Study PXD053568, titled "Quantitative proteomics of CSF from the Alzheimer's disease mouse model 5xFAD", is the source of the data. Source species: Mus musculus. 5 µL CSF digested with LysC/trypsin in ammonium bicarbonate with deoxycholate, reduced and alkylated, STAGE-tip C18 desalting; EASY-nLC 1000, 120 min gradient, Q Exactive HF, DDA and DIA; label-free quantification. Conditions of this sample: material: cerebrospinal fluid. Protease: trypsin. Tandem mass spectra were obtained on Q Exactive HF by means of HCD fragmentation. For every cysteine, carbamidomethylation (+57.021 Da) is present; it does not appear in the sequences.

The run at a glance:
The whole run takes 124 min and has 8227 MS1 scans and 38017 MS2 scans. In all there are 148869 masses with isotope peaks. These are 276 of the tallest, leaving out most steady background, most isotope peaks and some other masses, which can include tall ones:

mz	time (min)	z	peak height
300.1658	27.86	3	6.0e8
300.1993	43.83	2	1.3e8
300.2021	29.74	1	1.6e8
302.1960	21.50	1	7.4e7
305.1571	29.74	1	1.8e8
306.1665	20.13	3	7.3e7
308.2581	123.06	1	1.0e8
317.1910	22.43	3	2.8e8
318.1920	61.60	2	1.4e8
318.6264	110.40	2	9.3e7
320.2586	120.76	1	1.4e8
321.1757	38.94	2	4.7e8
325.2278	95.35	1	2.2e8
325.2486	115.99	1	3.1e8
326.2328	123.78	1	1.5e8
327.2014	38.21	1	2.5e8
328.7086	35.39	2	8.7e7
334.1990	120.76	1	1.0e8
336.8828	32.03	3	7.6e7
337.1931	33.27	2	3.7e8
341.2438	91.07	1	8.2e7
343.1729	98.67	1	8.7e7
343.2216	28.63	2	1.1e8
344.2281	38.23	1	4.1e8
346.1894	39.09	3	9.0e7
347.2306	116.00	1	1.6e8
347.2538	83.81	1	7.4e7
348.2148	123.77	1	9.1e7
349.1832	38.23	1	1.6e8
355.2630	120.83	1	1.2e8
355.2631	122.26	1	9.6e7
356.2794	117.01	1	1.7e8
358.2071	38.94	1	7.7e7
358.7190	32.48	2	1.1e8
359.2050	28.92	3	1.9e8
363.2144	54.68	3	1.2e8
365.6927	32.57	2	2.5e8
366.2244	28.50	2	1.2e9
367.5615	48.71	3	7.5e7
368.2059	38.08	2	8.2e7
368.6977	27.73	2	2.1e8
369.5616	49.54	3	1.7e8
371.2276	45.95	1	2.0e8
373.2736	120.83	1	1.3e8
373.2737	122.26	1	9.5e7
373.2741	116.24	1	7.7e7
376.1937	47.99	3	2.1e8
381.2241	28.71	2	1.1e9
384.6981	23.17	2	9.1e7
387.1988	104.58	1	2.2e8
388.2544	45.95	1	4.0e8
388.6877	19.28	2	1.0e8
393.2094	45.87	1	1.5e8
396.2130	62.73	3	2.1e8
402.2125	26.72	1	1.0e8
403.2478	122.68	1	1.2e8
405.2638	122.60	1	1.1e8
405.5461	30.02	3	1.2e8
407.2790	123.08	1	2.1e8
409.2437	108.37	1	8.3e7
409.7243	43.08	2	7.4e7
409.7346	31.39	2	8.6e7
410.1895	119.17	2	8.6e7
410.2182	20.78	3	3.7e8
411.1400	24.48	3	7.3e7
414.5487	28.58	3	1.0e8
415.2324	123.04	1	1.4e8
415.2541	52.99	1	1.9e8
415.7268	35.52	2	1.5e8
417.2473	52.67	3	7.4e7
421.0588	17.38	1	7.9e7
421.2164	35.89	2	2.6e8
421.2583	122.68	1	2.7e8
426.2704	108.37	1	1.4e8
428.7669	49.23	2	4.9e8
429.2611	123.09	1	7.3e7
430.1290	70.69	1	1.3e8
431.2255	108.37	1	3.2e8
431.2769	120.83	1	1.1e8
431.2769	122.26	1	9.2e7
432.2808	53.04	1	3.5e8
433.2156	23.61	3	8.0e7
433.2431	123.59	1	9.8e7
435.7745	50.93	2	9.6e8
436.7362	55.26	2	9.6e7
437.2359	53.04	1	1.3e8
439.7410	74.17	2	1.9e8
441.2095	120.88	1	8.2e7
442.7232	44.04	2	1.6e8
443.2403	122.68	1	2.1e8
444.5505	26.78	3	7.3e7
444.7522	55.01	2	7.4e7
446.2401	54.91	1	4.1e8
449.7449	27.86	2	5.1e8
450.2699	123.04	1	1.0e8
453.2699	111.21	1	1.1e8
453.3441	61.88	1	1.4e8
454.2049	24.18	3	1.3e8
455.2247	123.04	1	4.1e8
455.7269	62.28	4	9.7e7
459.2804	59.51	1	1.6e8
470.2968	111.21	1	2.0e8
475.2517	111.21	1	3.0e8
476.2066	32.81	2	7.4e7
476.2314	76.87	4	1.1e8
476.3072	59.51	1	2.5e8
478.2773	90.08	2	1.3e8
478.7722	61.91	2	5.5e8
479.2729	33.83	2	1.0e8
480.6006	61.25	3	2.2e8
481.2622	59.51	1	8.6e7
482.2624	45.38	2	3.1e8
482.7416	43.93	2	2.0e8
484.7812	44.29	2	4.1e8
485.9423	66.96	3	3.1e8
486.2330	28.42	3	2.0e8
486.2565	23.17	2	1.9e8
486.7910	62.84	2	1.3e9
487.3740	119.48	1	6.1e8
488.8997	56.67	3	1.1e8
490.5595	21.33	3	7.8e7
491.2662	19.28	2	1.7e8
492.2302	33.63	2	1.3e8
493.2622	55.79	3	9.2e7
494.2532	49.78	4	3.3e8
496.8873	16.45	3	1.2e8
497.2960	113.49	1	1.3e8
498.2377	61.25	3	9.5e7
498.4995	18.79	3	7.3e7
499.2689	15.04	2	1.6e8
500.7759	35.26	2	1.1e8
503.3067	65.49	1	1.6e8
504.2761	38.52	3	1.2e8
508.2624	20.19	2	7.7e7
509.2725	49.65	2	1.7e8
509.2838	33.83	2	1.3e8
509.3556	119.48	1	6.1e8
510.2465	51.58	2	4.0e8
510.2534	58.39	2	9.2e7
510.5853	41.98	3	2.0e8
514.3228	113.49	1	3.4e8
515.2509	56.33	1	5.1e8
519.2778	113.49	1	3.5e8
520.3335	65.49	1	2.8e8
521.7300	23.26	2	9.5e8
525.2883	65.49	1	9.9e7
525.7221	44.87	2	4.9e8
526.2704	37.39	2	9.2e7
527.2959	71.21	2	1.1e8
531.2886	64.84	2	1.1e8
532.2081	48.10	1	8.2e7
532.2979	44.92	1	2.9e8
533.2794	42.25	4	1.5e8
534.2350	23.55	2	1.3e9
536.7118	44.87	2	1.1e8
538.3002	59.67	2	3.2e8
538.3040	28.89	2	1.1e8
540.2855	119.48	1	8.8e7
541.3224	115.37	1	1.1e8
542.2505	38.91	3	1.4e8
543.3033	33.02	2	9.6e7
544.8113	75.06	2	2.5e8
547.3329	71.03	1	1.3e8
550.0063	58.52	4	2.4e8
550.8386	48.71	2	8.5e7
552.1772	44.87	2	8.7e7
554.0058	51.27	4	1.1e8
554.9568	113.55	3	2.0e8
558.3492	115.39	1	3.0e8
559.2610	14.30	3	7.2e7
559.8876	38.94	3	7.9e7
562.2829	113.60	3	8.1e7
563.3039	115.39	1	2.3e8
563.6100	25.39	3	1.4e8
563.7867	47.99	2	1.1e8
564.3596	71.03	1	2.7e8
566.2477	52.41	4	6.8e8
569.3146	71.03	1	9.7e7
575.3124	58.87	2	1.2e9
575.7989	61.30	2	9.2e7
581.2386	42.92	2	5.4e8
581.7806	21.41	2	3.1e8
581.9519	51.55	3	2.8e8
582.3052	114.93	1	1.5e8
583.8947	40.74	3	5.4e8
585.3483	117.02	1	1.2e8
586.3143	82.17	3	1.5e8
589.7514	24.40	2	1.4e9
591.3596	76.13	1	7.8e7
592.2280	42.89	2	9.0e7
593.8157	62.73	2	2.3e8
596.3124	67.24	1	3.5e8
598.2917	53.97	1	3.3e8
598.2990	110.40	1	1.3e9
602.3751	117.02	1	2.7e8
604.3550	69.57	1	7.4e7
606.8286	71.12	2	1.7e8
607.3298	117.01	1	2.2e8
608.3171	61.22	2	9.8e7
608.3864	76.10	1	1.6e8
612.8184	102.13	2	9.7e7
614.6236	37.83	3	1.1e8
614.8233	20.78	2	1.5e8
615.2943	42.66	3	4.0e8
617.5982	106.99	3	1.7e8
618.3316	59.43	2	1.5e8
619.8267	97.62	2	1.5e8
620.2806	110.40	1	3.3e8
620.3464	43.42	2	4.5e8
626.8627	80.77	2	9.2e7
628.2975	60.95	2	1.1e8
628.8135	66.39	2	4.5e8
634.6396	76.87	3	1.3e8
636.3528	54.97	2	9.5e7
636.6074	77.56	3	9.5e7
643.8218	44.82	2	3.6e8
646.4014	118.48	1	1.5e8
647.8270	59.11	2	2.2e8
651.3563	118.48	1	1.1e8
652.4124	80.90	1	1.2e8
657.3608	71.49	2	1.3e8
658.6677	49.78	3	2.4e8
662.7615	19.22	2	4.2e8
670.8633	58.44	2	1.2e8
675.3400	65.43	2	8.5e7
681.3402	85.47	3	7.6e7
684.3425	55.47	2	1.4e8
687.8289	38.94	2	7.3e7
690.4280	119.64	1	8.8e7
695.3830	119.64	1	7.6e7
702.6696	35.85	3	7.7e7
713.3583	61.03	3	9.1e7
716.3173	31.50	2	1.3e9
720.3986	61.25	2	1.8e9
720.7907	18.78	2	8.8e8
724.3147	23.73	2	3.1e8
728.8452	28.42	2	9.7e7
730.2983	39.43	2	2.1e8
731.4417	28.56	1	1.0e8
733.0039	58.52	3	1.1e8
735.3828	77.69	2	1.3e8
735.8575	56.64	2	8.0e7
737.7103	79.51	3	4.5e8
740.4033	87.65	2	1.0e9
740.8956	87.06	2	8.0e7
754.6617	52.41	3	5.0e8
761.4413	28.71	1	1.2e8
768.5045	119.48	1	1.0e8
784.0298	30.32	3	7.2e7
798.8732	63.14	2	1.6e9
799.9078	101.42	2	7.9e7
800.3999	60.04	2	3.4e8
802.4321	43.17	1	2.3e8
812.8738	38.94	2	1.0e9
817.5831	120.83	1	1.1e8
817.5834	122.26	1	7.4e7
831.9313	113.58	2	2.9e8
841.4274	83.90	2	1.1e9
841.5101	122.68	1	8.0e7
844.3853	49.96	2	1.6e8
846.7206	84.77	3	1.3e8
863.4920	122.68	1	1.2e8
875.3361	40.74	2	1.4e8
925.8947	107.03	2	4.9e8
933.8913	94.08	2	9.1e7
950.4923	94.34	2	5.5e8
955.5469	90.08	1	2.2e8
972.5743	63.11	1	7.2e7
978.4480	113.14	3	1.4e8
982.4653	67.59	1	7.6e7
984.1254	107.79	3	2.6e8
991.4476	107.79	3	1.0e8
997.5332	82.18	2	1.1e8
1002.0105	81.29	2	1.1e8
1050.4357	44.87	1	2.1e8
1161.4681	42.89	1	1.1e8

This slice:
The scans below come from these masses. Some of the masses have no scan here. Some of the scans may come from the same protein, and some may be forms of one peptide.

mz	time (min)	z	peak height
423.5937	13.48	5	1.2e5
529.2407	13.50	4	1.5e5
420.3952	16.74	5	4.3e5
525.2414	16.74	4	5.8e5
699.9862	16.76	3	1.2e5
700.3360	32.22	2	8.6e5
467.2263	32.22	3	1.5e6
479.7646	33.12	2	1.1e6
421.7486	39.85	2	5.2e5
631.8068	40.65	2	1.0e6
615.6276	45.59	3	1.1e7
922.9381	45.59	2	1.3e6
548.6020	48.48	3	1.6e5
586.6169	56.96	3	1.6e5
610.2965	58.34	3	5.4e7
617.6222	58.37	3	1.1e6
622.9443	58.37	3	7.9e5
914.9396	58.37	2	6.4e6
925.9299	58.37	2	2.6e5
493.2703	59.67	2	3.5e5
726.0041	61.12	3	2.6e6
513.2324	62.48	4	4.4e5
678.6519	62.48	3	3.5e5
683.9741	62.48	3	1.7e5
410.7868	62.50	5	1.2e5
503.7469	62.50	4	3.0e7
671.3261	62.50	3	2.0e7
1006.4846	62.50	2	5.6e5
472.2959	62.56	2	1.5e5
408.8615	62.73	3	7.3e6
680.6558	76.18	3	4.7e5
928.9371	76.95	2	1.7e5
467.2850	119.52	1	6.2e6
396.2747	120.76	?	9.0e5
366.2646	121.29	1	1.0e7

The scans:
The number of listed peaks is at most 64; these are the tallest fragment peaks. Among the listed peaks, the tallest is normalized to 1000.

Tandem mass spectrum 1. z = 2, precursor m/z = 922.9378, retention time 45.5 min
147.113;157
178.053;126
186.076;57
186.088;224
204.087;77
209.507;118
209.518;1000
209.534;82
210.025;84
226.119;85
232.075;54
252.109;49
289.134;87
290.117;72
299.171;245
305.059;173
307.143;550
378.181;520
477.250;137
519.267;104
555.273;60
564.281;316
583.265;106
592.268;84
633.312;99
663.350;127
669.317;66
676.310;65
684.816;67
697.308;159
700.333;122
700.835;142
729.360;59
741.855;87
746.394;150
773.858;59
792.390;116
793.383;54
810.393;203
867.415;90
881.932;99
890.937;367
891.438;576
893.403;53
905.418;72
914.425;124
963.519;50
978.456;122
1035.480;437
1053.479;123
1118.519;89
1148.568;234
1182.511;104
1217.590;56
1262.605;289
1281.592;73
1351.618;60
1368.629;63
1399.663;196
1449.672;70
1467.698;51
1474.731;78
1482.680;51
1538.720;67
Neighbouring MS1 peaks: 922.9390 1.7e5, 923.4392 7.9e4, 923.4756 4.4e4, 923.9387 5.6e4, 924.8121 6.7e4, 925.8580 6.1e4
ID: ANLM[Oxidation]HNLGGEEVSVACK
Reliability: 99%
Source protein: Alpha-2-HS-glycoprotein (Ahsg, P29699)
Fragment assignments: 147.113: y1; 186.088: b2; 232.075: internal AC; 252.109: internal HN; 289.134: y2-H2O; 290.117: y2-NH3; 299.171: b3; 307.143: y2; 378.181: y3; 477.250: y4; 519.267: b5-CH4SO; 555.273: a5; 564.281: y5; 583.265: b5; 633.312: b6-CH4SO; 663.350: y6; 669.317: a6; 684.816: b13++; 697.308: b6; 700.333: y13++; 700.835: y13++ 13C; 741.855: y14-CH4SO++; 746.394: b7-CH4SO; 773.858: y14++; 792.390: y7; 810.393: b7; 867.415: b8; 890.937: parent-CH4SO++; 891.438: parent-CH4SO++ 13C; 914.425: parent-NH3++; 978.456: y9; 1035.480: y10; 1053.479: b10; 1118.519: b11-CH4SO; 1148.568: y11; 1182.511: b11; 1217.590: b12-CH4SO; 1262.605: y12; 1281.592: b12; 1368.629: b13; 1399.663: y13; 1449.672: b14-H2O; 1467.698: b14; 1474.731: b15-CH4SO; 1538.720: b15

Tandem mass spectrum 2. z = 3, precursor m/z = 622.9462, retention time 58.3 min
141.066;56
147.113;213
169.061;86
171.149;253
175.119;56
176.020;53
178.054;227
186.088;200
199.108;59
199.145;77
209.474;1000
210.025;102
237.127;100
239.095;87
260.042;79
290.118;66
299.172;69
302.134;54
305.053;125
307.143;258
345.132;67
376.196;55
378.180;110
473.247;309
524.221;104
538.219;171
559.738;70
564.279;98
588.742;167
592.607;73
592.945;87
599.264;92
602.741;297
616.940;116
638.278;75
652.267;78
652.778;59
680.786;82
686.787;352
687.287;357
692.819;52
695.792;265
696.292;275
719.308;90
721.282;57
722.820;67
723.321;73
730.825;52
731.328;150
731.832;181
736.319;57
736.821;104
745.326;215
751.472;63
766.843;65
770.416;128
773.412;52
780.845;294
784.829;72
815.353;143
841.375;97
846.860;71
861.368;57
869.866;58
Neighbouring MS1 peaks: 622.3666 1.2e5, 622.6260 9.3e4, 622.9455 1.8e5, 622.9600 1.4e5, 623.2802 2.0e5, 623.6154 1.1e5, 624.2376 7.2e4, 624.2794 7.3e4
Compared with scan 1, the neutral mass is about 21.96 Da heavier. The peaks in common include scan 1's b2, b3, y1, y2, y3 and y5. Shifted by that mass, divided by the ion's charge: scan 1's b13++ to 695.792, y14++ to 784.829.
ID: ANLMHNLGGEEVSVACK, carrying a potassium ion in place of a proton (+37.956 Da) at an undetermined site
Reliability: 90%
Source protein: Alpha-2-HS-glycoprotein (Ahsg, P29699)
Fragment assignments: 147.113: y1; 169.061: b2-NH3; 186.088: b2; 290.118: y2-NH3; 299.172: b3; 307.143: y2; 378.180: y3; 538.219: b10++; 564.279: y5; 599.264: y16+++; 602.741: b11++; 616.940: parent-H2O+++; 652.267: b12++; 686.787: b13-H2O++; 687.287: b13-NH3++; 695.792: b13++; 696.292: b13++ 13C; 719.308: y13++; 736.319: b14-H2O++; 736.821: b14-NH3++; 745.326: b14++; 780.845: b15++; 784.829: y14++; 841.375: y15++

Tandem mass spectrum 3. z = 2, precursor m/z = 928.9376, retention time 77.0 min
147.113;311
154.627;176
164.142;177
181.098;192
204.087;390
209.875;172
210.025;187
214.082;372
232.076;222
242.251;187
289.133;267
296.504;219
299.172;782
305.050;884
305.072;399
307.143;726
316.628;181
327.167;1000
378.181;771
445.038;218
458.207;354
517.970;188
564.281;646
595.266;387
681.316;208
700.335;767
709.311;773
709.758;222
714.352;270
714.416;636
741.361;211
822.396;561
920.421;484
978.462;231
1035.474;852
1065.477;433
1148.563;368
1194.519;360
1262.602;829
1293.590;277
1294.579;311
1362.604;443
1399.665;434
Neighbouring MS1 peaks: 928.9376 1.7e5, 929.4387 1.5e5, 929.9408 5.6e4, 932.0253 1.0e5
Relative to scan 2, the neutral mass is about 9.96 Da lighter. The peaks in common include scan 2's y1, y2, y3 and y5.
ID: [Formyl]-ANLMHNLGGEEVSVACK
Reliability: 90%
Source protein: Alpha-2-HS-glycoprotein (Ahsg, P29699)
Fragment assignments: 147.113: y1; 214.082: b2; 232.076: internal AC; 289.133: y2-H2O; 299.172: a3; 307.143: y2; 327.167: b3; 378.181: y3; 458.207: b4; 564.281: y5; 595.266: b5; 681.316: a6; 700.335: y13++; 709.311: b6; 822.396: b7; 920.421: parent-NH3++; 978.462: y9; 1035.474: y10; 1065.477: b10; 1148.563: y11; 1194.519: b11; 1262.602: y12; 1293.590: b12; 1362.604: b13-H2O; 1399.665: y13

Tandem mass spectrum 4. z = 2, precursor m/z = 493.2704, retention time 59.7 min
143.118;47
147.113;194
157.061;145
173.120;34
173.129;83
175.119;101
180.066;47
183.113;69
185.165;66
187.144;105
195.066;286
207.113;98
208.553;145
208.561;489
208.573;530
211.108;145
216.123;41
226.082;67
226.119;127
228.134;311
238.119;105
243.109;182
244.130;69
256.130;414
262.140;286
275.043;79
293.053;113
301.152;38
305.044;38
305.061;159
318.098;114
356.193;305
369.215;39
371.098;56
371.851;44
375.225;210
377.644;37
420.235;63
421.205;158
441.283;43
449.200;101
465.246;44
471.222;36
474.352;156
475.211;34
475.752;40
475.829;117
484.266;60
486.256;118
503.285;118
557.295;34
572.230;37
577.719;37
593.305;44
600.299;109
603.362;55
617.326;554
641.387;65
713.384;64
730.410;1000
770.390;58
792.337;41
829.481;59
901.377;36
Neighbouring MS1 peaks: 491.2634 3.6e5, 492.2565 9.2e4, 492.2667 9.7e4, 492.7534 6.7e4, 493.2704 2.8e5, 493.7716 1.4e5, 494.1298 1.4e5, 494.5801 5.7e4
ID: [Formyl]-QVLNQIDK
Reliability: 90%
Source protein: Alpha-2-HS-glycoprotein (Ahsg, P29699)
Fragment assignments: 147.113: y1; 157.061: b1; 228.134: a2; 238.119: b2-H2O; 243.109: internal NQ; 244.130: y2-H2O; 256.130: b2; 262.140: y2; 356.193: internal LNQ; 369.215: b3; 375.225: y3; 465.246: b4-H2O; 471.222: internal NQID; 484.266: parent-H2O++; 486.256: y4-NH3; 503.285: y4; 593.305: b5-H2O; 600.299: y5-NH3; 617.326: y5; 713.384: y6-NH3; 730.410: y6; 829.481: y7

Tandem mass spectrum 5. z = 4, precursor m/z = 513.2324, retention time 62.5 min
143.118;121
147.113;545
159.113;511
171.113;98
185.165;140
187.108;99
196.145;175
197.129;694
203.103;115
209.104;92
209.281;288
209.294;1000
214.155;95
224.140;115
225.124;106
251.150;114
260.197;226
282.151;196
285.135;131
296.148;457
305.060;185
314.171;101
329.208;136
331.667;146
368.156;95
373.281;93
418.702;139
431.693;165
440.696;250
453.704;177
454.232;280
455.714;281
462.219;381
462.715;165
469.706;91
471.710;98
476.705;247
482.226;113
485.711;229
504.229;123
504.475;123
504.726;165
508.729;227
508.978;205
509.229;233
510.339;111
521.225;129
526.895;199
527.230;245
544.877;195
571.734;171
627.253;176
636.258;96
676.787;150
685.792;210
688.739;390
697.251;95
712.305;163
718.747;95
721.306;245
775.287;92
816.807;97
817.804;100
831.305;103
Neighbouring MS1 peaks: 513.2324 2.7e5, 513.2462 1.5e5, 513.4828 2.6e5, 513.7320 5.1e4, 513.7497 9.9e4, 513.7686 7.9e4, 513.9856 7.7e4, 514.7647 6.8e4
ID: QLTEHAVEGDCDFHILK and a calcium ion in place of two protons (+37.947 Da), position not fixed by the fragments
Reliability: 90%
Source protein: Alpha-2-HS-glycoprotein (Ahsg, P29699)
Fragment assignments: 147.113: y1; 214.155: a2; 224.140: b2-H2O; 225.124: b2-NH3; 260.197: y2; 296.148: b5-H2O++; 329.208: y5++; 331.667: b6-H2O++; 368.156: internal TEH; 373.281: y3; 454.232: b4-H2O; 476.705: y7-H2O++; 485.711: y7++; 508.729: parent-H2O++++; 508.978: parent-NH3++++; 509.229: parent-NH3++++ 13C; 510.339: y4; 526.895: y13+++; 527.230: y13+++ 13C; 571.734: y9++; 627.253: y10-H2O++; 636.258: y10++; 676.787: y11-H2O++; 685.792: y11++; 688.739: b12-NH3++; 697.251: b12++; 712.305: y12-H2O++; 721.306: y12++

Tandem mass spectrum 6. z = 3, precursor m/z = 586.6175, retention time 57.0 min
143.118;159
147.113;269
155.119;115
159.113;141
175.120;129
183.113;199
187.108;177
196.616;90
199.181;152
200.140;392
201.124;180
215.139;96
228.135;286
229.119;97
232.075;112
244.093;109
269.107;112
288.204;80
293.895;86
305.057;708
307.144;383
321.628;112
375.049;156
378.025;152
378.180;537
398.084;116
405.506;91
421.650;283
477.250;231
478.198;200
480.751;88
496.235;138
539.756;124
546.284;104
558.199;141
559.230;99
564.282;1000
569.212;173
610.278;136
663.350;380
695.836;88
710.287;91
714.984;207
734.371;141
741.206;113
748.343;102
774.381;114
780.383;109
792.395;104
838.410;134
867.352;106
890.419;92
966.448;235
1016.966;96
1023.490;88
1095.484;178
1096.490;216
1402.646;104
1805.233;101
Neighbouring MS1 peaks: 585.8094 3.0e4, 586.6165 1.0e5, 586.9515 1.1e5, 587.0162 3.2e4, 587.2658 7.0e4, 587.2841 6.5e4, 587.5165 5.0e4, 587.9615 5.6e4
Against scan 1, the neutral mass is about 87.03 Da lighter. Recurring here: that scan's y1, y2, y3, y4, y5, y6 and y7. Moved by the same mass: that scan's b5 to 496.235 (b4 here), b6 to 610.278 (b5 here), b8 to 780.383 (b7 here), b10 to 966.448 (b9 here), b11 to 1095.484 (b10 here).
ID: NLMHNLGGEEVSVACK
Reliability: 99%
Source protein: Alpha-2-HS-glycoprotein (Ahsg, P29699)
Fragment assignments: 147.113: y1; 159.113: internal VS-CO; 187.108: internal VS; 200.140: a2; 201.124: internal EV-CO; 228.135: b2; 229.119: internal EV; 232.075: internal AC; 244.093: internal GGE; 269.107: internal MH; 307.144: y2; 378.180: y3; 477.250: y4; 496.235: b4; 564.282: y5; 610.278: b5; 663.350: y6; 774.381: y7-H2O; 780.383: b7; 792.395: y7; 966.448: b9; 1095.484: b10; 1096.490: b10 13C

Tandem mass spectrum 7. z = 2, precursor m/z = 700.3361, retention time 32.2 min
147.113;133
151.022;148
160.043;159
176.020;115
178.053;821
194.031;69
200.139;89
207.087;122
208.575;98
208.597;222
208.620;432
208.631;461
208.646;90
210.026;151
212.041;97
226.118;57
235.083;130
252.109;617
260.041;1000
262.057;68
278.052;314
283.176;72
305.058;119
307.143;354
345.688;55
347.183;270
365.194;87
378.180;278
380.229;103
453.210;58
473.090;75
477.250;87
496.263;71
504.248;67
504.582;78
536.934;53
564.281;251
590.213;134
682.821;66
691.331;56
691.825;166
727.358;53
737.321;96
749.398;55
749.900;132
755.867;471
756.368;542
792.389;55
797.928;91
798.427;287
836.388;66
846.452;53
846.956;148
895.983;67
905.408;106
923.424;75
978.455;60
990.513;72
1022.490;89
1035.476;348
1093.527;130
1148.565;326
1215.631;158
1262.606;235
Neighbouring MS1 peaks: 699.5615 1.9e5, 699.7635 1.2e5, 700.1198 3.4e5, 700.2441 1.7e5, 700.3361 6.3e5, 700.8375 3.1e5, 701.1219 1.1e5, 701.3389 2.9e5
Against scan 6, this peptide measures about 358.17 Da lighter. The peaks in common include scan 6's y1, y2, y3, y4, y5 and y7. Moved by the same mass: that scan's b5 to 252.109 (b2 here), b10 to 737.321 (b7 here).
ID: HNLGGEEVSVACK
Reliability: 99%
Source protein: Alpha-2-HS-glycoprotein (Ahsg, P29699)
Fragment assignments: 147.113: y1; 235.083: b2-NH3; 252.109: b2; 307.143: y2; 347.183: b3-H2O; 365.194: b3; 378.180: y3; 453.210: b9-H2O++; 477.250: y4; 564.281: y5; 691.331: parent-H2O++; 691.825: parent-NH3++; 737.321: b7; 792.389: y7; 836.388: b8; 905.408: b9-H2O; 923.424: b9; 978.455: y9; 1022.490: b10; 1035.476: y10; 1093.527: b11; 1148.565: y11; 1262.606: y12

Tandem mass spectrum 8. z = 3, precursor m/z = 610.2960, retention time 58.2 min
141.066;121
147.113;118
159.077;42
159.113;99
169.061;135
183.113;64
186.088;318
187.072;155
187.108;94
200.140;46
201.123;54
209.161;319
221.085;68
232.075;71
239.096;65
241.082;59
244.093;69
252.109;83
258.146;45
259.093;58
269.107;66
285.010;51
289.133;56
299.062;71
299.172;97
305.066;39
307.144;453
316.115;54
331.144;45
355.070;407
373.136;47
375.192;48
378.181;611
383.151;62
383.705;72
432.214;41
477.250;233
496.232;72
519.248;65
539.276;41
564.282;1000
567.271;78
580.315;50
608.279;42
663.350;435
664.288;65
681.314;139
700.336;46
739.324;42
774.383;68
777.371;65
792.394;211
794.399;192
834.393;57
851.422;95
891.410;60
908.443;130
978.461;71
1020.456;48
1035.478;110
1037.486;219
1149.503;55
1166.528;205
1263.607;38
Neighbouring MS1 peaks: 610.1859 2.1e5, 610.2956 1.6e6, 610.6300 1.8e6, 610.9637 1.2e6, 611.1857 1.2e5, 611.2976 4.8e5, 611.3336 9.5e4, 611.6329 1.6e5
Against scan 1, the neutral mass is about 15.99 Da lighter. Shared peaks include that scan's y3, y4, y5, y6, y7, y9, y10 and y13++. Moved by the same mass: scan 1's b5 to 567.271, b6 to 681.314, b7 to 794.399, b8 to 851.422, b10 to 1037.486.
ID: ANLMHNLGGEEVSVACK
Reliability: 99%
Source protein: Alpha-2-HS-glycoprotein (Ahsg, P29699)
Fragment assignments: 147.113: y1; 159.077: internal GE-CO; 159.113: internal VS-CO; 169.061: b2-NH3; 186.088: b2; 187.072: internal GE; 187.108: internal VS; 232.075: internal AC; 241.082: internal EE-H2O; 244.093: internal GGE; 252.109: internal HN; 258.146: internal SVA; 259.093: internal EE; 269.107: internal MH; 289.133: y2-H2O; 299.172: b3; 307.144: y2; 316.115: internal GEE; 331.144: internal VAC; 373.136: internal GGEE; 378.181: y3; 383.151: internal MHN; 477.250: y4; 496.232: internal NLMH; 519.248: b10++; 539.276: a5; 564.282: y5; 567.271: b5; 663.350: y6; 664.288: b6-NH3; 681.314: b6; 700.336: y13++; 774.383: y7-H2O; 777.371: b7-NH3; 792.394: y7; 794.399: b7; 834.393: b8-NH3; 851.422: b8; 891.410: b9-NH3; 908.443: b9; 978.461: y9; 1020.456: b10-NH3; 1035.478: y10; 1037.486: b10; 1149.503: b11-NH3; 1166.528: b11

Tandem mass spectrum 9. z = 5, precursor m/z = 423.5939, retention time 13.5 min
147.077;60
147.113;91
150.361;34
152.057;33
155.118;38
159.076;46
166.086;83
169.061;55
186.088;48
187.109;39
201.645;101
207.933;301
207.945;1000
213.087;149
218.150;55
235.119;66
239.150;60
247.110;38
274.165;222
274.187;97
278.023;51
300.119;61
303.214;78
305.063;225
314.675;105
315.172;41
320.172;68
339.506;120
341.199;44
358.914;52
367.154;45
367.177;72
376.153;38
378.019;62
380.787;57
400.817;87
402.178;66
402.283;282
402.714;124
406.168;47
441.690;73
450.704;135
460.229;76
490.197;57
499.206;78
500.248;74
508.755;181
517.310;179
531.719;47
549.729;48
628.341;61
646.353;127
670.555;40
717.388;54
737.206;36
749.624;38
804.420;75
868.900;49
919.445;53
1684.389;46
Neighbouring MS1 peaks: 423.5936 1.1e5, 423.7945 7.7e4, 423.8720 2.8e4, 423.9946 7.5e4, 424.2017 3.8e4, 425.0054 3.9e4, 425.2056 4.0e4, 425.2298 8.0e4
ID: VM[Oxidation]HTQCHSTPDSAEDVRK
Reliability: 99%
Source protein: Alpha-2-HS-glycoprotein (Ahsg, P29699)
Fragment assignments: 147.113: y1; 201.645: y3++; 247.110: b2; 300.119: internal PDS; 303.214: y2; 314.675: y5-H2O++; 320.172: b3-CH4SO; 339.506: y9+++; 402.283: y3; 402.714: y7++; 460.229: y8++; 490.197: b13+++; 499.206: b8++; 500.248: internal EDVR; 508.755: y9++; 517.310: y4; 549.729: b9++; 628.341: y5-H2O; 646.353: y5; 717.388: y6; 804.420: y7; 919.445: y8

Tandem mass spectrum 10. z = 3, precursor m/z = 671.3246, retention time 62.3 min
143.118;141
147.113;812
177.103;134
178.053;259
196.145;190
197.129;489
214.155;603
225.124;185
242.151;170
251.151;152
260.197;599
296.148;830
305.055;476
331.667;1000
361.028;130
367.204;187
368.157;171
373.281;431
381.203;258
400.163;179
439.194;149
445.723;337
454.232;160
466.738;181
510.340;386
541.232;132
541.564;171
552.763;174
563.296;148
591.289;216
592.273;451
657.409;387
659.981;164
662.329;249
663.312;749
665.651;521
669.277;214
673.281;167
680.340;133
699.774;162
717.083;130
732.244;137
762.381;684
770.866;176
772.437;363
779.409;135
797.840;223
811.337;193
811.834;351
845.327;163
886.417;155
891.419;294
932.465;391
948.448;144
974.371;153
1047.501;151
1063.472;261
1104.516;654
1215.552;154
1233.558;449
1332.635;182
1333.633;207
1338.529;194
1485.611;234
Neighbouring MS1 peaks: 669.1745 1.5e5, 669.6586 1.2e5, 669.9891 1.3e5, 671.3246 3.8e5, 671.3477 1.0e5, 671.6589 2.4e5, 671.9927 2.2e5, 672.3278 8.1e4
Relative to scan 5, the neutral mass is about 37.95 Da lighter. Recurring here: that scan's y1, y2, y3 and y4. Moved by the same mass, divided by the ion's charge: that scan's y7++ to 466.738, y9++ to 552.763.
ID: QLTEHAVEGDCDFHILK
Reliability: 99%
Source protein: Alpha-2-HS-glycoprotein (Ahsg, P29699)
Fragment assignments: 147.113: y1; 214.155: a2; 225.124: b2-NH3; 242.151: b2; 251.151: internal HI; 260.197: y2; 296.148: b5-H2O++; 331.667: b6-H2O++; 368.157: internal TEH; 373.281: y3; 381.203: b7-H2O++; 400.163: internal DFH; 439.194: internal TEHA; 445.723: b8-H2O++; 454.232: b4-H2O; 466.738: y7++; 510.340: y4; 552.763: y9++; 591.289: b5-H2O; 592.273: b5-NH3; 657.409: y5; 662.329: b6-H2O; 663.312: b6-NH3; 665.651: parent-NH3+++; 669.277: b12-H2O++; 680.340: b6; 762.381: b7-NH3; 770.866: y13++; 772.437: y6; 779.409: b7; 811.337: b14-H2O++; 811.834: b14-NH3++; 891.419: b8-NH3; 932.465: y7; 948.448: b9-NH3; 1047.501: y8; 1063.472: b10-NH3; 1104.516: y9; 1215.552: y10-H2O; 1233.558: y10; 1332.635: y11; 1333.633: y11 13C; 1338.529: b12-NH3; 1485.611: b13-NH3

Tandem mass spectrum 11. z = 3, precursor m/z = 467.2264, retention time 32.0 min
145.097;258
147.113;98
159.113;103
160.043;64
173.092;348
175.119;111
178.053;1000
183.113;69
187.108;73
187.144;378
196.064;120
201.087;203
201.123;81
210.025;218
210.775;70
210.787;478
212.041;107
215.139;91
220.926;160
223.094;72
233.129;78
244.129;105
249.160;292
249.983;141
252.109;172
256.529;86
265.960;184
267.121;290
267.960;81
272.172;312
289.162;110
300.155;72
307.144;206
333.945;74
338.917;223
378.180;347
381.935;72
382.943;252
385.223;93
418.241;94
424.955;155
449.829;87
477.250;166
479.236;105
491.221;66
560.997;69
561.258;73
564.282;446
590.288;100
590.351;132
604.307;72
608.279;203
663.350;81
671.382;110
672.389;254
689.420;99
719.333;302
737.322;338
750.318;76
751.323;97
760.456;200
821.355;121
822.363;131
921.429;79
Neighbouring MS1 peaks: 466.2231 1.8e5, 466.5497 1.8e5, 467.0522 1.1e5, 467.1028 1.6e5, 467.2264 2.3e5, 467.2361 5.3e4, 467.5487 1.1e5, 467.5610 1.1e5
The same neutral mass as scan 7, at another charge and at about the same time. Recurring here: scan 7's b2, b7, y1, y2, y3, y4 and y5.
ID: HNLGGEEVSVACK
Reliability: 99%
Source protein: Alpha-2-HS-glycoprotein (Ahsg, P29699)
Fragment assignments: 147.113: y1; 252.109: b2; 307.144: y2; 378.180: y3; 477.250: y4; 479.236: b5; 564.282: y5; 608.279: b6; 663.350: y6; 737.322: b7; 921.429: y8

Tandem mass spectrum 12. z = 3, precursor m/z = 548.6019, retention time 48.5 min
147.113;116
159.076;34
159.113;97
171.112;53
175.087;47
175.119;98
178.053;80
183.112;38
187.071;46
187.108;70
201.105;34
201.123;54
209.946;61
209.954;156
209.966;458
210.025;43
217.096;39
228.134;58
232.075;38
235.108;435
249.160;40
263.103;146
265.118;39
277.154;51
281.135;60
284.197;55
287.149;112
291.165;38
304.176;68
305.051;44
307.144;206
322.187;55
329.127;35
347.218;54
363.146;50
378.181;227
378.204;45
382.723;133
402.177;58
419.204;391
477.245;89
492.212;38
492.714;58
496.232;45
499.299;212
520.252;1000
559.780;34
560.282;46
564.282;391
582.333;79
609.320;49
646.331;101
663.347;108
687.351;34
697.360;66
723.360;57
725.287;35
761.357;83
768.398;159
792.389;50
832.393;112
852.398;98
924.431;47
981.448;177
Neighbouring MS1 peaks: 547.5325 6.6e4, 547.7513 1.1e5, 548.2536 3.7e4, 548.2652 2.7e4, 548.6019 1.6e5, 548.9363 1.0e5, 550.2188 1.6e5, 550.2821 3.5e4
Compared with scan 6, the neutral mass is about 114.05 Da lighter. Recurring here: that scan's y1, y2, y3, y4, y5, y6 and y7. Shifted by that mass: scan 6's b5 to 496.232 (b4 here), b9 to 852.398 (b8 here), b10 to 981.448 (b9 here).
ID: LMHNLGGEEVSVACK
Reliability: 99%
Source protein: Alpha-2-HS-glycoprotein (Ahsg, P29699)
Fragment assignments: 147.113: y1; 228.134: internal LGG; 307.144: y2; 378.181: y3; 477.245: y4; 496.232: b4; 564.282: y5; 609.320: b5; 646.331: y6-NH3; 663.347: y6; 723.360: b7; 792.389: y7; 852.398: b8; 981.448: b9

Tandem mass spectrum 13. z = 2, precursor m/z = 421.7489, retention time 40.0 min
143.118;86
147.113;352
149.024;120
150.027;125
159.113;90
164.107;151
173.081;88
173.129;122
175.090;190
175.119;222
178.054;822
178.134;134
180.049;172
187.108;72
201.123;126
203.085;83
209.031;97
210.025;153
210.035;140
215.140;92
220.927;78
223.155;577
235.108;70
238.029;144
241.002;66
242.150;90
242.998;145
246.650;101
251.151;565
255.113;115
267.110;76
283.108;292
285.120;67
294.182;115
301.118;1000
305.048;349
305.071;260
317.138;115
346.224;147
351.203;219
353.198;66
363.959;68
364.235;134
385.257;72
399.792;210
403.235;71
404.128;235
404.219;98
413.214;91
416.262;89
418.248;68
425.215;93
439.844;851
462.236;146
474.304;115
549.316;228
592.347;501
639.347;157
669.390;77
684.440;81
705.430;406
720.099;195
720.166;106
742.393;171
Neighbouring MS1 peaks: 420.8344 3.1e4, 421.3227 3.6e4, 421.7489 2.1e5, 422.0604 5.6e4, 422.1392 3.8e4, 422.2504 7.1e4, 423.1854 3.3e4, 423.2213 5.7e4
ID: HLLQGFK
Reliability: 99%
Source protein: Alpha-2-HS-glycoprotein (Ahsg, P29699)
Fragment assignments: 147.113: y1; 223.155: a2; 246.650: b4++; 251.151: b2; 294.182: y2; 346.224: b3-H2O; 351.203: y3; 364.235: b3; 462.236: y4-NH3; 549.316: b5; 592.347: y5; 705.430: y6

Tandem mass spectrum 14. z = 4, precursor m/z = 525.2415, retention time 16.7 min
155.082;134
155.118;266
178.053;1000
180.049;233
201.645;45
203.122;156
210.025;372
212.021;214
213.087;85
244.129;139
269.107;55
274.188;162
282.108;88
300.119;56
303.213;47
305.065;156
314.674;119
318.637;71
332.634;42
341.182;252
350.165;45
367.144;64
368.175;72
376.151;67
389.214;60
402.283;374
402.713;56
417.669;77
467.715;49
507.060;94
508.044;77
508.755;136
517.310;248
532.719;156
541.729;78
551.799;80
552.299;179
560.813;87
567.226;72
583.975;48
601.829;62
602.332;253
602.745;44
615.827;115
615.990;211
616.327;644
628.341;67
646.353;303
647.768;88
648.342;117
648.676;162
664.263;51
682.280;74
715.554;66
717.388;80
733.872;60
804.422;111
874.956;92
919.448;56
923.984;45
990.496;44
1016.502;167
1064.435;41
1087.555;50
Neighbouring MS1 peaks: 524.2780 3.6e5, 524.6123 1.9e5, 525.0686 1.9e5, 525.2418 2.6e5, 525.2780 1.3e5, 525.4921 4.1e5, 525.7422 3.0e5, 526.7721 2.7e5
Compared with scan 9, this peptide measures about 16.00 Da lighter. Recurring here: that scan's y3++, y4, y5, y6, y7, y7++, y8 and y9++. Moved by the same mass, divided by the ion's charge: that scan's b9++ to 541.729.
ID: VMHTQCHSTPDSAEDVRK
Reliability: 99%
Source protein: Alpha-2-HS-glycoprotein (Ahsg, P29699)
Fragment assignments: 201.645: y3++; 203.122: a2; 282.108: internal PDS-H2O; 300.119: internal PDS; 303.213: y2; 314.674: y5-H2O++; 350.165: b3-H2O; 368.175: b3; 402.283: y3; 402.713: y7++; 467.715: y16++++; 508.755: y9++; 517.310: y4; 532.719: b9-H2O++; 541.729: b9++; 628.341: y5-H2O; 646.353: y5; 647.768: b11++; 682.280: b12-H2O++; 717.388: y6; 804.422: y7; 919.448: y8; 1016.502: y9; 1064.435: b9-H2O

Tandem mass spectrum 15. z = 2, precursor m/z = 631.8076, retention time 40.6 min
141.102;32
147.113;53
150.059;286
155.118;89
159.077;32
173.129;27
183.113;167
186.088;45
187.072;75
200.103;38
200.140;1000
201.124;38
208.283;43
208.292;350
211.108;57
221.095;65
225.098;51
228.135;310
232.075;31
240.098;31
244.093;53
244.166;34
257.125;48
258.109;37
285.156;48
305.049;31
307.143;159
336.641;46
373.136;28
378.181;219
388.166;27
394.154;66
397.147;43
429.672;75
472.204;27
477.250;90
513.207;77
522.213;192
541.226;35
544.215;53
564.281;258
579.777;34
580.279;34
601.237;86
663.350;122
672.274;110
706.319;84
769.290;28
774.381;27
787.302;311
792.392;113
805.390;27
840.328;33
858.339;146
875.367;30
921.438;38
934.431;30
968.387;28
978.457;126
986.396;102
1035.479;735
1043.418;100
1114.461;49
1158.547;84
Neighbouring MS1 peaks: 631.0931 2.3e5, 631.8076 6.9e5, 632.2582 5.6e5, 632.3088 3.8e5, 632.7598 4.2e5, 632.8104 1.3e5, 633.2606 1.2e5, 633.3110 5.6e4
Compared with scan 11, the neutral mass is about 137.06 Da lighter. Shared peaks include scan 11's y1, y2, y3, y4, y5, y6 and y8.
ID: NLGGEEVSVACK
Reliability: 99%
Source protein: Alpha-2-HS-glycoprotein (Ahsg, P29699)
Fragment assignments: 147.113: y1; 159.077: internal GE-CO; 187.072: internal GE; 200.140: a2; 211.108: b2-NH3; 228.135: b2; 232.075: internal AC; 244.093: internal GGE; 285.156: b3; 307.143: y2; 373.136: internal GGEE; 378.181: y3; 477.250: y4; 564.281: y5; 663.350: y6; 774.381: y7-H2O; 792.392: y7; 921.438: y8; 978.457: y9; 1035.479: y10

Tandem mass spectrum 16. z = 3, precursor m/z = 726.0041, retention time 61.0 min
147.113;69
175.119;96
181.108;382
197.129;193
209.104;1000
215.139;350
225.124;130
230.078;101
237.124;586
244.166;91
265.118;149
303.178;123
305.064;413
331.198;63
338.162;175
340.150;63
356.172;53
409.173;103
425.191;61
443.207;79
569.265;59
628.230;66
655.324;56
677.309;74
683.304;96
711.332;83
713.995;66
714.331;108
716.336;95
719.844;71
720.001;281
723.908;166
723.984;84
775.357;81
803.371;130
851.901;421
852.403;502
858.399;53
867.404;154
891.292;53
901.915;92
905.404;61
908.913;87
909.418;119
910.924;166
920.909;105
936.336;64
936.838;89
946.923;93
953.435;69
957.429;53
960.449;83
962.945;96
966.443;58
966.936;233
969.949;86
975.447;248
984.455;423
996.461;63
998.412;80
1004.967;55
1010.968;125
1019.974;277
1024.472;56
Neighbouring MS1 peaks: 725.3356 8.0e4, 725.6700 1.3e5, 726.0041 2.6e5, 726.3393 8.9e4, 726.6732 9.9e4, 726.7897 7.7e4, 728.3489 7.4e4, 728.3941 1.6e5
ID: HAFSPVASVESASGETLHSPK and a calcium ion in place of two protons (+37.947 Da), position not fixed by the fragments
Reliability: 40%
Lower-ranked matches: other (confidence 60%)
Source protein: Alpha-2-HS-glycoprotein (Ahsg, P29699), if the peptide is right
Fragment assignments: 147.113: y1; 181.108: a2; 197.129: internal PV; 209.104: b2; 215.139: internal TL; 244.166: y2; 331.198: y3; 338.162: b3-H2O; 356.172: b3; 425.191: y7++; 443.207: b4; 720.001: parent-H2O+++; 858.399: y17-H2O++; 867.404: y17++; 901.915: y18-H2O++; 910.924: y18++; 975.447: y19-H2O++; 984.455: y19++; 1010.968: y20-H2O++; 1019.974: y20++

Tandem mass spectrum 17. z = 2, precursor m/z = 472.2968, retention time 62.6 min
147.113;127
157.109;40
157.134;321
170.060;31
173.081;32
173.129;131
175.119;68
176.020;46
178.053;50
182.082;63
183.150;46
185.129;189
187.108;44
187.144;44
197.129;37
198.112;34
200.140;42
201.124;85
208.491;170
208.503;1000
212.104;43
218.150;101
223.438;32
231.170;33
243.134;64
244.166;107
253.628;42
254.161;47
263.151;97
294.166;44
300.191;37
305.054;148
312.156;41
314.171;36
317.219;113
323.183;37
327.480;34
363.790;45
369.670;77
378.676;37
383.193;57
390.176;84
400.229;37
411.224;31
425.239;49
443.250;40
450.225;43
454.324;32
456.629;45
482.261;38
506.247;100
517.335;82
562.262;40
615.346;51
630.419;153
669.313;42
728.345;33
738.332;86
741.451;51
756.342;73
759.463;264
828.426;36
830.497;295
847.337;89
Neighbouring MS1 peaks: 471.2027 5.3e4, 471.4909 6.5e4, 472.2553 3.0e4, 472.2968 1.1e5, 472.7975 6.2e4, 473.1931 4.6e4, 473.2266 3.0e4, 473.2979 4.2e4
ID: IAELSIVAK
Reliability: 99%
Source protein: Apolipoprotein B-100 (Apob, E9Q414)
Fragment assignments: 147.113: y1; 157.134: a2; 185.129: b2; 200.140: y2-H2O; 201.124: y2-NH3; 218.150: y2; 300.191: y3-NH3; 314.171: b3; 317.219: y3; 443.250: internal ELSI; 517.335: y5; 630.419: y6; 741.451: y7-H2O; 759.463: y7; 830.497: y8

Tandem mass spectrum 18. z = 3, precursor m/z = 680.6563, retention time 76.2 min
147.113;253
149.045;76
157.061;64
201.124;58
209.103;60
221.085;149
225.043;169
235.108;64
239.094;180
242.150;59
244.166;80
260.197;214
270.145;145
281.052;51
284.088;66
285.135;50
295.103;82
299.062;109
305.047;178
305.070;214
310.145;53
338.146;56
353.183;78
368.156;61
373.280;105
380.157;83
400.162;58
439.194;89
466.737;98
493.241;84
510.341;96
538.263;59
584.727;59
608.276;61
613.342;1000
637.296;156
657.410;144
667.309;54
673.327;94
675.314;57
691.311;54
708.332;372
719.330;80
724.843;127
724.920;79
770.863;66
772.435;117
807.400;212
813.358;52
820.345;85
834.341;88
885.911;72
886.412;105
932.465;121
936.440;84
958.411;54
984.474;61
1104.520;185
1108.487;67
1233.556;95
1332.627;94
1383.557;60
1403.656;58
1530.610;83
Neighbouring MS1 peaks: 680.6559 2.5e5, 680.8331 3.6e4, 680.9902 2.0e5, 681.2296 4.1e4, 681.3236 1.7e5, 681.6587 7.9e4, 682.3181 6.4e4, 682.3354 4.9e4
Against scan 10, the neutral mass is about 28.00 Da heavier. Recurring here: scan 10's y5, y6, y7, y7++, y9, y10, y11 and y13++. Shifted by that mass: that scan's b2 to 270.145, b6 to 708.332, b7 to 807.400.
ID: [Formyl]-QLTEHAVEGDCDFHILK
Reliability: 90%
Source protein: Alpha-2-HS-glycoprotein (Ahsg, P29699)
Fragment assignments: 147.113: y1; 157.061: b1; 209.103: internal HA; 242.150: a2; 260.197: y2; 270.145: b2; 285.135: internal FH; 310.145: b5-H2O++; 338.146: internal EHA; 353.183: b3-H2O; 368.156: internal TEH; 373.280: y3; 400.162: internal DFH; 439.194: internal TEHA; 466.737: y7++; 510.341: y4; 608.276: y10-H2O++; 637.296: b5; 657.410: y5; 691.311: b6-NH3; 708.332: b6; 770.863: y13++; 772.435: y6; 807.400: b7; 834.341: b14++; 885.911: y15++; 886.412: y15++ 13C; 932.465: y7; 936.440: b8; 1104.520: y9; 1108.487: b10; 1233.556: y10; 1332.627: y11; 1383.557: b12; 1403.656: y12; 1530.610: b13

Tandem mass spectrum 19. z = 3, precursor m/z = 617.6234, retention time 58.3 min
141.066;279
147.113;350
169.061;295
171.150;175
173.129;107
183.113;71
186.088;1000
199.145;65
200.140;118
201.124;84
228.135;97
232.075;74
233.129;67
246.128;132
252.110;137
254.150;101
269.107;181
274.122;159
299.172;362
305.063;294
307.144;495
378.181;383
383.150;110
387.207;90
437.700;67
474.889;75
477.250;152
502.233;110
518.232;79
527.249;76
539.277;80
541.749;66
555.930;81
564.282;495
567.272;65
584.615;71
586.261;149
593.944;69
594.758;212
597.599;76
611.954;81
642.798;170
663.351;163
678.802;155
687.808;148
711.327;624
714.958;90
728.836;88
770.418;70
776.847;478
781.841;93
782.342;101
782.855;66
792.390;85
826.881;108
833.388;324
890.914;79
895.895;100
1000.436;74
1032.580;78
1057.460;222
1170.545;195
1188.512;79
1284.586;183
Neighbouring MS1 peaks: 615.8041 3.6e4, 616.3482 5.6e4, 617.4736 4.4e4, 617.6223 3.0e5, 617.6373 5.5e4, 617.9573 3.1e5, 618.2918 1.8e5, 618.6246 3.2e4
Against scan 8, this peptide measures about 21.98 Da heavier. The peaks in common include scan 8's b5, y1, y2, y3, y4, y5, y6 and y7. Moved by the same mass, divided by the ion's charge: scan 8's b11 to 1188.512, y9 to 1000.436, y10 to 1057.460, y13++ to 711.327.
ID: ANLMHNLGGEEVSVACK and a sodium ion in place of a proton (+21.982 Da), position not fixed by the fragments
Reliability: 90%
Source protein: Alpha-2-HS-glycoprotein (Ahsg, P29699)
Fragment assignments: 147.113: y1; 169.061: b2-NH3; 186.088: b2; 200.140: internal NL-CO; 228.135: internal NL; 232.075: internal AC; 252.110: internal HN; 269.107: internal MH; 299.172: b3; 307.144: y2; 378.181: y3; 383.150: internal MHN; 477.250: y4; 518.232: y14+++; 539.277: a5; 555.930: y15+++; 564.282: y5; 567.272: b5; 593.944: y16+++; 594.758: b11++; 642.798: y12++; 663.351: y6; 678.802: b13-H2O++; 687.808: b13++; 711.327: y13++; 728.836: b14-NH3++; 776.847: y14++; 792.390: y7; 833.388: y15++; 1000.436: y9; 1057.460: y10; 1170.545: y11; 1188.512: b11; 1284.586: y12

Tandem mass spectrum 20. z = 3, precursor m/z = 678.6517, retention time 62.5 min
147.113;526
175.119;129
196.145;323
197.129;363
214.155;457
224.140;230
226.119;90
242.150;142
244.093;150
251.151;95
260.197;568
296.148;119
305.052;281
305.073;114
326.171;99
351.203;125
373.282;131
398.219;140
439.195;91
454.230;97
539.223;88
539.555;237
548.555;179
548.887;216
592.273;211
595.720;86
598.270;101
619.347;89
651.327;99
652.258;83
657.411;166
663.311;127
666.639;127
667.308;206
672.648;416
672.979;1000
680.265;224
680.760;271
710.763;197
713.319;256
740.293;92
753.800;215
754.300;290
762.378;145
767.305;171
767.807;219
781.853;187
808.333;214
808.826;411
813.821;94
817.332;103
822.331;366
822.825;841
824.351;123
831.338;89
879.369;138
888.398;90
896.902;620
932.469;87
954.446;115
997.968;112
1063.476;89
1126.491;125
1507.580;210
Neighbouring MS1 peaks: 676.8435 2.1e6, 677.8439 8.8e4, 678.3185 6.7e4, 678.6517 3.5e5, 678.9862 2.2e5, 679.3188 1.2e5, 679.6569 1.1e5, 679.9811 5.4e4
Compared with scan 10, the neutral mass is about 21.98 Da heavier. Recurring here: scan 10's b2, y1, y2, y3 and y5. Moved by the same mass, divided by the ion's charge: that scan's y7 to 954.446, y9 to 1126.491, y13++ to 781.853.
ID: QLTEHAVEGDCDFHILK + a sodium ion in place of a proton (+21.982 Da) (site open)
Reliability: 90%
Source protein: Alpha-2-HS-glycoprotein (Ahsg, P29699)
Fragment assignments: 147.113: y1; 214.155: a2; 224.140: b2-H2O; 242.150: b2; 251.151: internal HI; 260.197: y2; 296.148: b5-H2O++; 326.171: b3-NH3; 373.282: y3; 398.219: internal FHI; 439.195: internal TEHA; 454.230: b4-H2O; 592.273: b5-NH3; 598.270: y15+++; 657.411: y5; 663.311: b6-NH3; 672.648: parent-H2O+++; 672.979: parent-NH3+++; 680.265: b12-H2O++; 680.760: b12-NH3++; 713.319: y12++; 753.800: b13-H2O++; 754.300: b13-NH3++; 762.378: b7-NH3; 781.853: y13++; 822.331: b14-H2O++; 822.825: b14-NH3++; 831.338: b14++; 879.369: b15-NH3++; 888.398: y15-NH3++; 896.902: y15++; 954.446: y7; 1063.476: b10-NH3; 1126.491: y9; 1507.580: b13-NH3

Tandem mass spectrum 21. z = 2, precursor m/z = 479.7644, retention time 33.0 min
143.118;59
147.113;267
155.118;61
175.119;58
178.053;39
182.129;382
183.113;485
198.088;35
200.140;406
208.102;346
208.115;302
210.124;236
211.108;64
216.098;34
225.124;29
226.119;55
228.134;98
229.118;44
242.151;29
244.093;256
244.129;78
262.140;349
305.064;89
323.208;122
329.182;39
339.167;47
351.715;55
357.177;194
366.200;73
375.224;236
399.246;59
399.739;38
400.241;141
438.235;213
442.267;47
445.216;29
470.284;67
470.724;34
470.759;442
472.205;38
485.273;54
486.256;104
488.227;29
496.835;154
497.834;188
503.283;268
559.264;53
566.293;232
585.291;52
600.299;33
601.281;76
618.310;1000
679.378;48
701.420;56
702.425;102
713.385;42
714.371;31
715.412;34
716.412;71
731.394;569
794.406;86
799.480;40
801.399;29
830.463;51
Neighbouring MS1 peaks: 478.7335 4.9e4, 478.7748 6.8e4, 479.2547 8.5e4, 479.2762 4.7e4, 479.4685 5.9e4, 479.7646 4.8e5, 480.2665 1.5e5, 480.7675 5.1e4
Against scan 4, this peptide measures about 27.01 Da lighter. Recurring here: that scan's y1, y2, y3 and y4.
ID: QVLN[Deamidated]QIDK
Reliability: 99%
Source protein: Alpha-2-HS-glycoprotein (Ahsg, P29699)
Fragment assignments: 147.113: y1; 200.140: a2; 210.124: b2-H2O; 211.108: b2-NH3; 216.098: internal N[Deamidated]Q-CO; 228.134: b2; 229.118: internal LN[Deamidated]; 242.151: internal QI; 244.093: internal N[Deamidated]Q; 244.129: y2-H2O; 262.140: y2; 323.208: b3-H2O; 357.177: internal LN[Deamidated]Q; 366.200: y6++; 375.224: y3; 438.235: b4-H2O; 470.759: parent-H2O++; 472.205: internal N[Deamidated]QID; 485.273: y4-H2O; 486.256: y4-NH3; 503.283: y4; 566.293: b5-H2O; 600.299: y5-H2O; 601.281: y5-NH3; 618.310: y5; 679.378: b6-H2O; 713.385: y6-H2O; 714.371: y6-NH3; 731.394: y6; 794.406: b7-H2O; 830.463: y7

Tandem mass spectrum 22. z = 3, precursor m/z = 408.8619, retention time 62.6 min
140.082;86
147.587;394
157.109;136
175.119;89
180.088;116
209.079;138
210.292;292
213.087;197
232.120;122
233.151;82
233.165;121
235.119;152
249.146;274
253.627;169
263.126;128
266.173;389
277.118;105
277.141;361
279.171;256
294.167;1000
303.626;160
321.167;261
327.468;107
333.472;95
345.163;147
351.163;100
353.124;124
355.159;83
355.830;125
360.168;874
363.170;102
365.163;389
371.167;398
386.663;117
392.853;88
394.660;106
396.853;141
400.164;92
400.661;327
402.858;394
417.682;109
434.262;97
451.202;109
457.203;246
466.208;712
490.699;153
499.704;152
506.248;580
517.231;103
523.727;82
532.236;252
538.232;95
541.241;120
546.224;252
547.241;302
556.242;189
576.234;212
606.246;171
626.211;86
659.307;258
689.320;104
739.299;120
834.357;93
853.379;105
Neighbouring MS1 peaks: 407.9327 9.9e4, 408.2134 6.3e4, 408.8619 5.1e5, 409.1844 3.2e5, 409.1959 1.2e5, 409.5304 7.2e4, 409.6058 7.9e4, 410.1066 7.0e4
ID: ILDEQYHIR and a calcium ion in place of two protons (+37.947 Da), position not fixed by the fragments
Reliability: 25%
Lower-ranked matches: other (confidence 75%)
Source protein: Apolipoprotein B-100 (Apob, E9Q414), if the peptide is right
Fragment assignments: 157.109: y1-H2O; 175.119: y1; 333.472: y7+++; 371.167: y8+++; 402.858: parent-H2O+++; 490.699: y7-H2O++; 499.704: y7++; 547.241: y8-H2O++; 556.242: y8++

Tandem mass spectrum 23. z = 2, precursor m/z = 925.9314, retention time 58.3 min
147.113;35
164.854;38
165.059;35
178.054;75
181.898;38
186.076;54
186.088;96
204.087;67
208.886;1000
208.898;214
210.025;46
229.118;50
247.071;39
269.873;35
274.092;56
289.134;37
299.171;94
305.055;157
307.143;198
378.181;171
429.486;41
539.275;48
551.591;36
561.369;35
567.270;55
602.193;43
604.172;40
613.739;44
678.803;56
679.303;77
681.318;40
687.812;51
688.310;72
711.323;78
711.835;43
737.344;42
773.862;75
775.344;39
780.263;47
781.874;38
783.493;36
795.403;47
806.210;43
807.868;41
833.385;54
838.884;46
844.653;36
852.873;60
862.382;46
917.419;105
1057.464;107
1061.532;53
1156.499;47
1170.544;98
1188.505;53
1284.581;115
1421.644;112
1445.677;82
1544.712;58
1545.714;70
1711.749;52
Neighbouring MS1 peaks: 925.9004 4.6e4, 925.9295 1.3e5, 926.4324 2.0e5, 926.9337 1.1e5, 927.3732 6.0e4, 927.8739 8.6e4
The same neutral mass as scan 19, in a different charge state and at about the same time. The peaks in common include that scan's y1, y2, y3, y10, y11, y12, y13++ and y15++.
ID: ANLMHNLGGEEVSVACK, carrying a sodium ion in place of a proton (+21.982 Da) at an undetermined site
Reliability: 90%
Source protein: Alpha-2-HS-glycoprotein (Ahsg, P29699)
Fragment assignments: 147.113: y1; 186.088: b2; 289.134: y2-H2O; 299.171: b3; 307.143: y2; 378.181: y3; 539.275: a5; 567.270: b5; 678.803: b13-H2O++; 679.303: b13-NH3++; 681.318: b6; 687.812: b13++; 688.310: b13++ 13C; 711.323: y13++; 737.344: b14++; 833.385: y15++; 852.873: b16++; 917.419: parent-NH3++; 1057.464: y10; 1170.544: y11; 1188.505: b11; 1284.581: y12; 1421.644: y13; 1544.712: b15; 1545.714: b15 13C

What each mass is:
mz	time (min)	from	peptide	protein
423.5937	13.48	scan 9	VM[Oxidation]HTQCHSTPDSAEDVRK	Ahsg
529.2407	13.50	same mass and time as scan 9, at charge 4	VM[Oxidation]HTQCHSTPDSAEDVRK	Ahsg
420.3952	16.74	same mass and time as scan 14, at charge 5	VMHTQCHSTPDSAEDVRK	Ahsg
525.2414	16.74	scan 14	VMHTQCHSTPDSAEDVRK	Ahsg
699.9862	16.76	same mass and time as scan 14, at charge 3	VMHTQCHSTPDSAEDVRK	Ahsg
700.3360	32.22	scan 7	HNLGGEEVSVACK	Ahsg
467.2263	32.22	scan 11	HNLGGEEVSVACK	Ahsg
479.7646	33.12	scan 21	QVLN[Deamidated]QIDK	Ahsg
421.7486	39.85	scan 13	HLLQGFK	Ahsg
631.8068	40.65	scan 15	NLGGEEVSVACK	Ahsg
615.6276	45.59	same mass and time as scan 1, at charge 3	ANLM[Oxidation]HNLGGEEVSVACK	Ahsg
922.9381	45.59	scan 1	ANLM[Oxidation]HNLGGEEVSVACK	Ahsg
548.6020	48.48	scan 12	LMHNLGGEEVSVACK	Ahsg
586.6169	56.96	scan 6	NLMHNLGGEEVSVACK	Ahsg
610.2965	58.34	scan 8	ANLMHNLGGEEVSVACK	Ahsg
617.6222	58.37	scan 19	ANLMHNLGGEEVSVACK and a sodium ion in place of a proton (+21.982 Da), position not fixed by the fragments	Ahsg
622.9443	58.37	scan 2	ANLMHNLGGEEVSVACK with a potassium ion in place of a proton (+37.956 Da) (unlocalised)	Ahsg
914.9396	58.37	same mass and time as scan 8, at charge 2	ANLMHNLGGEEVSVACK	Ahsg
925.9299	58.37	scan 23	ANLMHNLGGEEVSVACK with a sodium ion in place of a proton (+21.982 Da) (unlocalised)	Ahsg
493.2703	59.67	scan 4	[Formyl]-QVLNQIDK	Ahsg
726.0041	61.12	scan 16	HAFSPVASVESASGETLHSPK, carrying a calcium ion in place of two protons (+37.947 Da) at an undetermined site (only a guess)	Ahsg, if the peptide is right
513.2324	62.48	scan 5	QLTEHAVEGDCDFHILK with a calcium ion in place of two protons (+37.947 Da) (unlocalised)	Ahsg
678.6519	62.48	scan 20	QLTEHAVEGDCDFHILK + a sodium ion in place of a proton (+21.982 Da) (site open)	Ahsg
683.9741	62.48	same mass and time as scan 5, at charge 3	QLTEHAVEGDCDFHILK and a calcium ion in place of two protons (+37.947 Da), position not fixed by the fragments	Ahsg
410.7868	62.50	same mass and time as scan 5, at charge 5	QLTEHAVEGDCDFHILK + a calcium ion in place of two protons (+37.947 Da) (site open)	Ahsg
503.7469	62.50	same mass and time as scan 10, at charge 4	QLTEHAVEGDCDFHILK	Ahsg
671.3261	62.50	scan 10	QLTEHAVEGDCDFHILK	Ahsg
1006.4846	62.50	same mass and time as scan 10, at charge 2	QLTEHAVEGDCDFHILK	Ahsg
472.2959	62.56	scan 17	IAELSIVAK	Apob
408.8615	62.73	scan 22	ILDEQYHIR + a calcium ion in place of two protons (+37.947 Da) (site open) (only a guess)	Apob, if the peptide is right
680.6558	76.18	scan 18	[Formyl]-QLTEHAVEGDCDFHILK	Ahsg
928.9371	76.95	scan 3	[Formyl]-ANLMHNLGGEEVSVACK	Ahsg
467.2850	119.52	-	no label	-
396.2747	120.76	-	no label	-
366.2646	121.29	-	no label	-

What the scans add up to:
- Scans 1, 2, 3, 4, 5, 6, 7, 8, 9, 10, 11, 12, 13, 14, 15, 18, 19, 20, 21 and 23: 9 peptides of Alpha-2-HS-glycoprotein (Ahsg, P29699). These scans cover residues 51-65, 104-120, 127-144 and 232-248 of its 345 residues. Scan 16 may belong here too.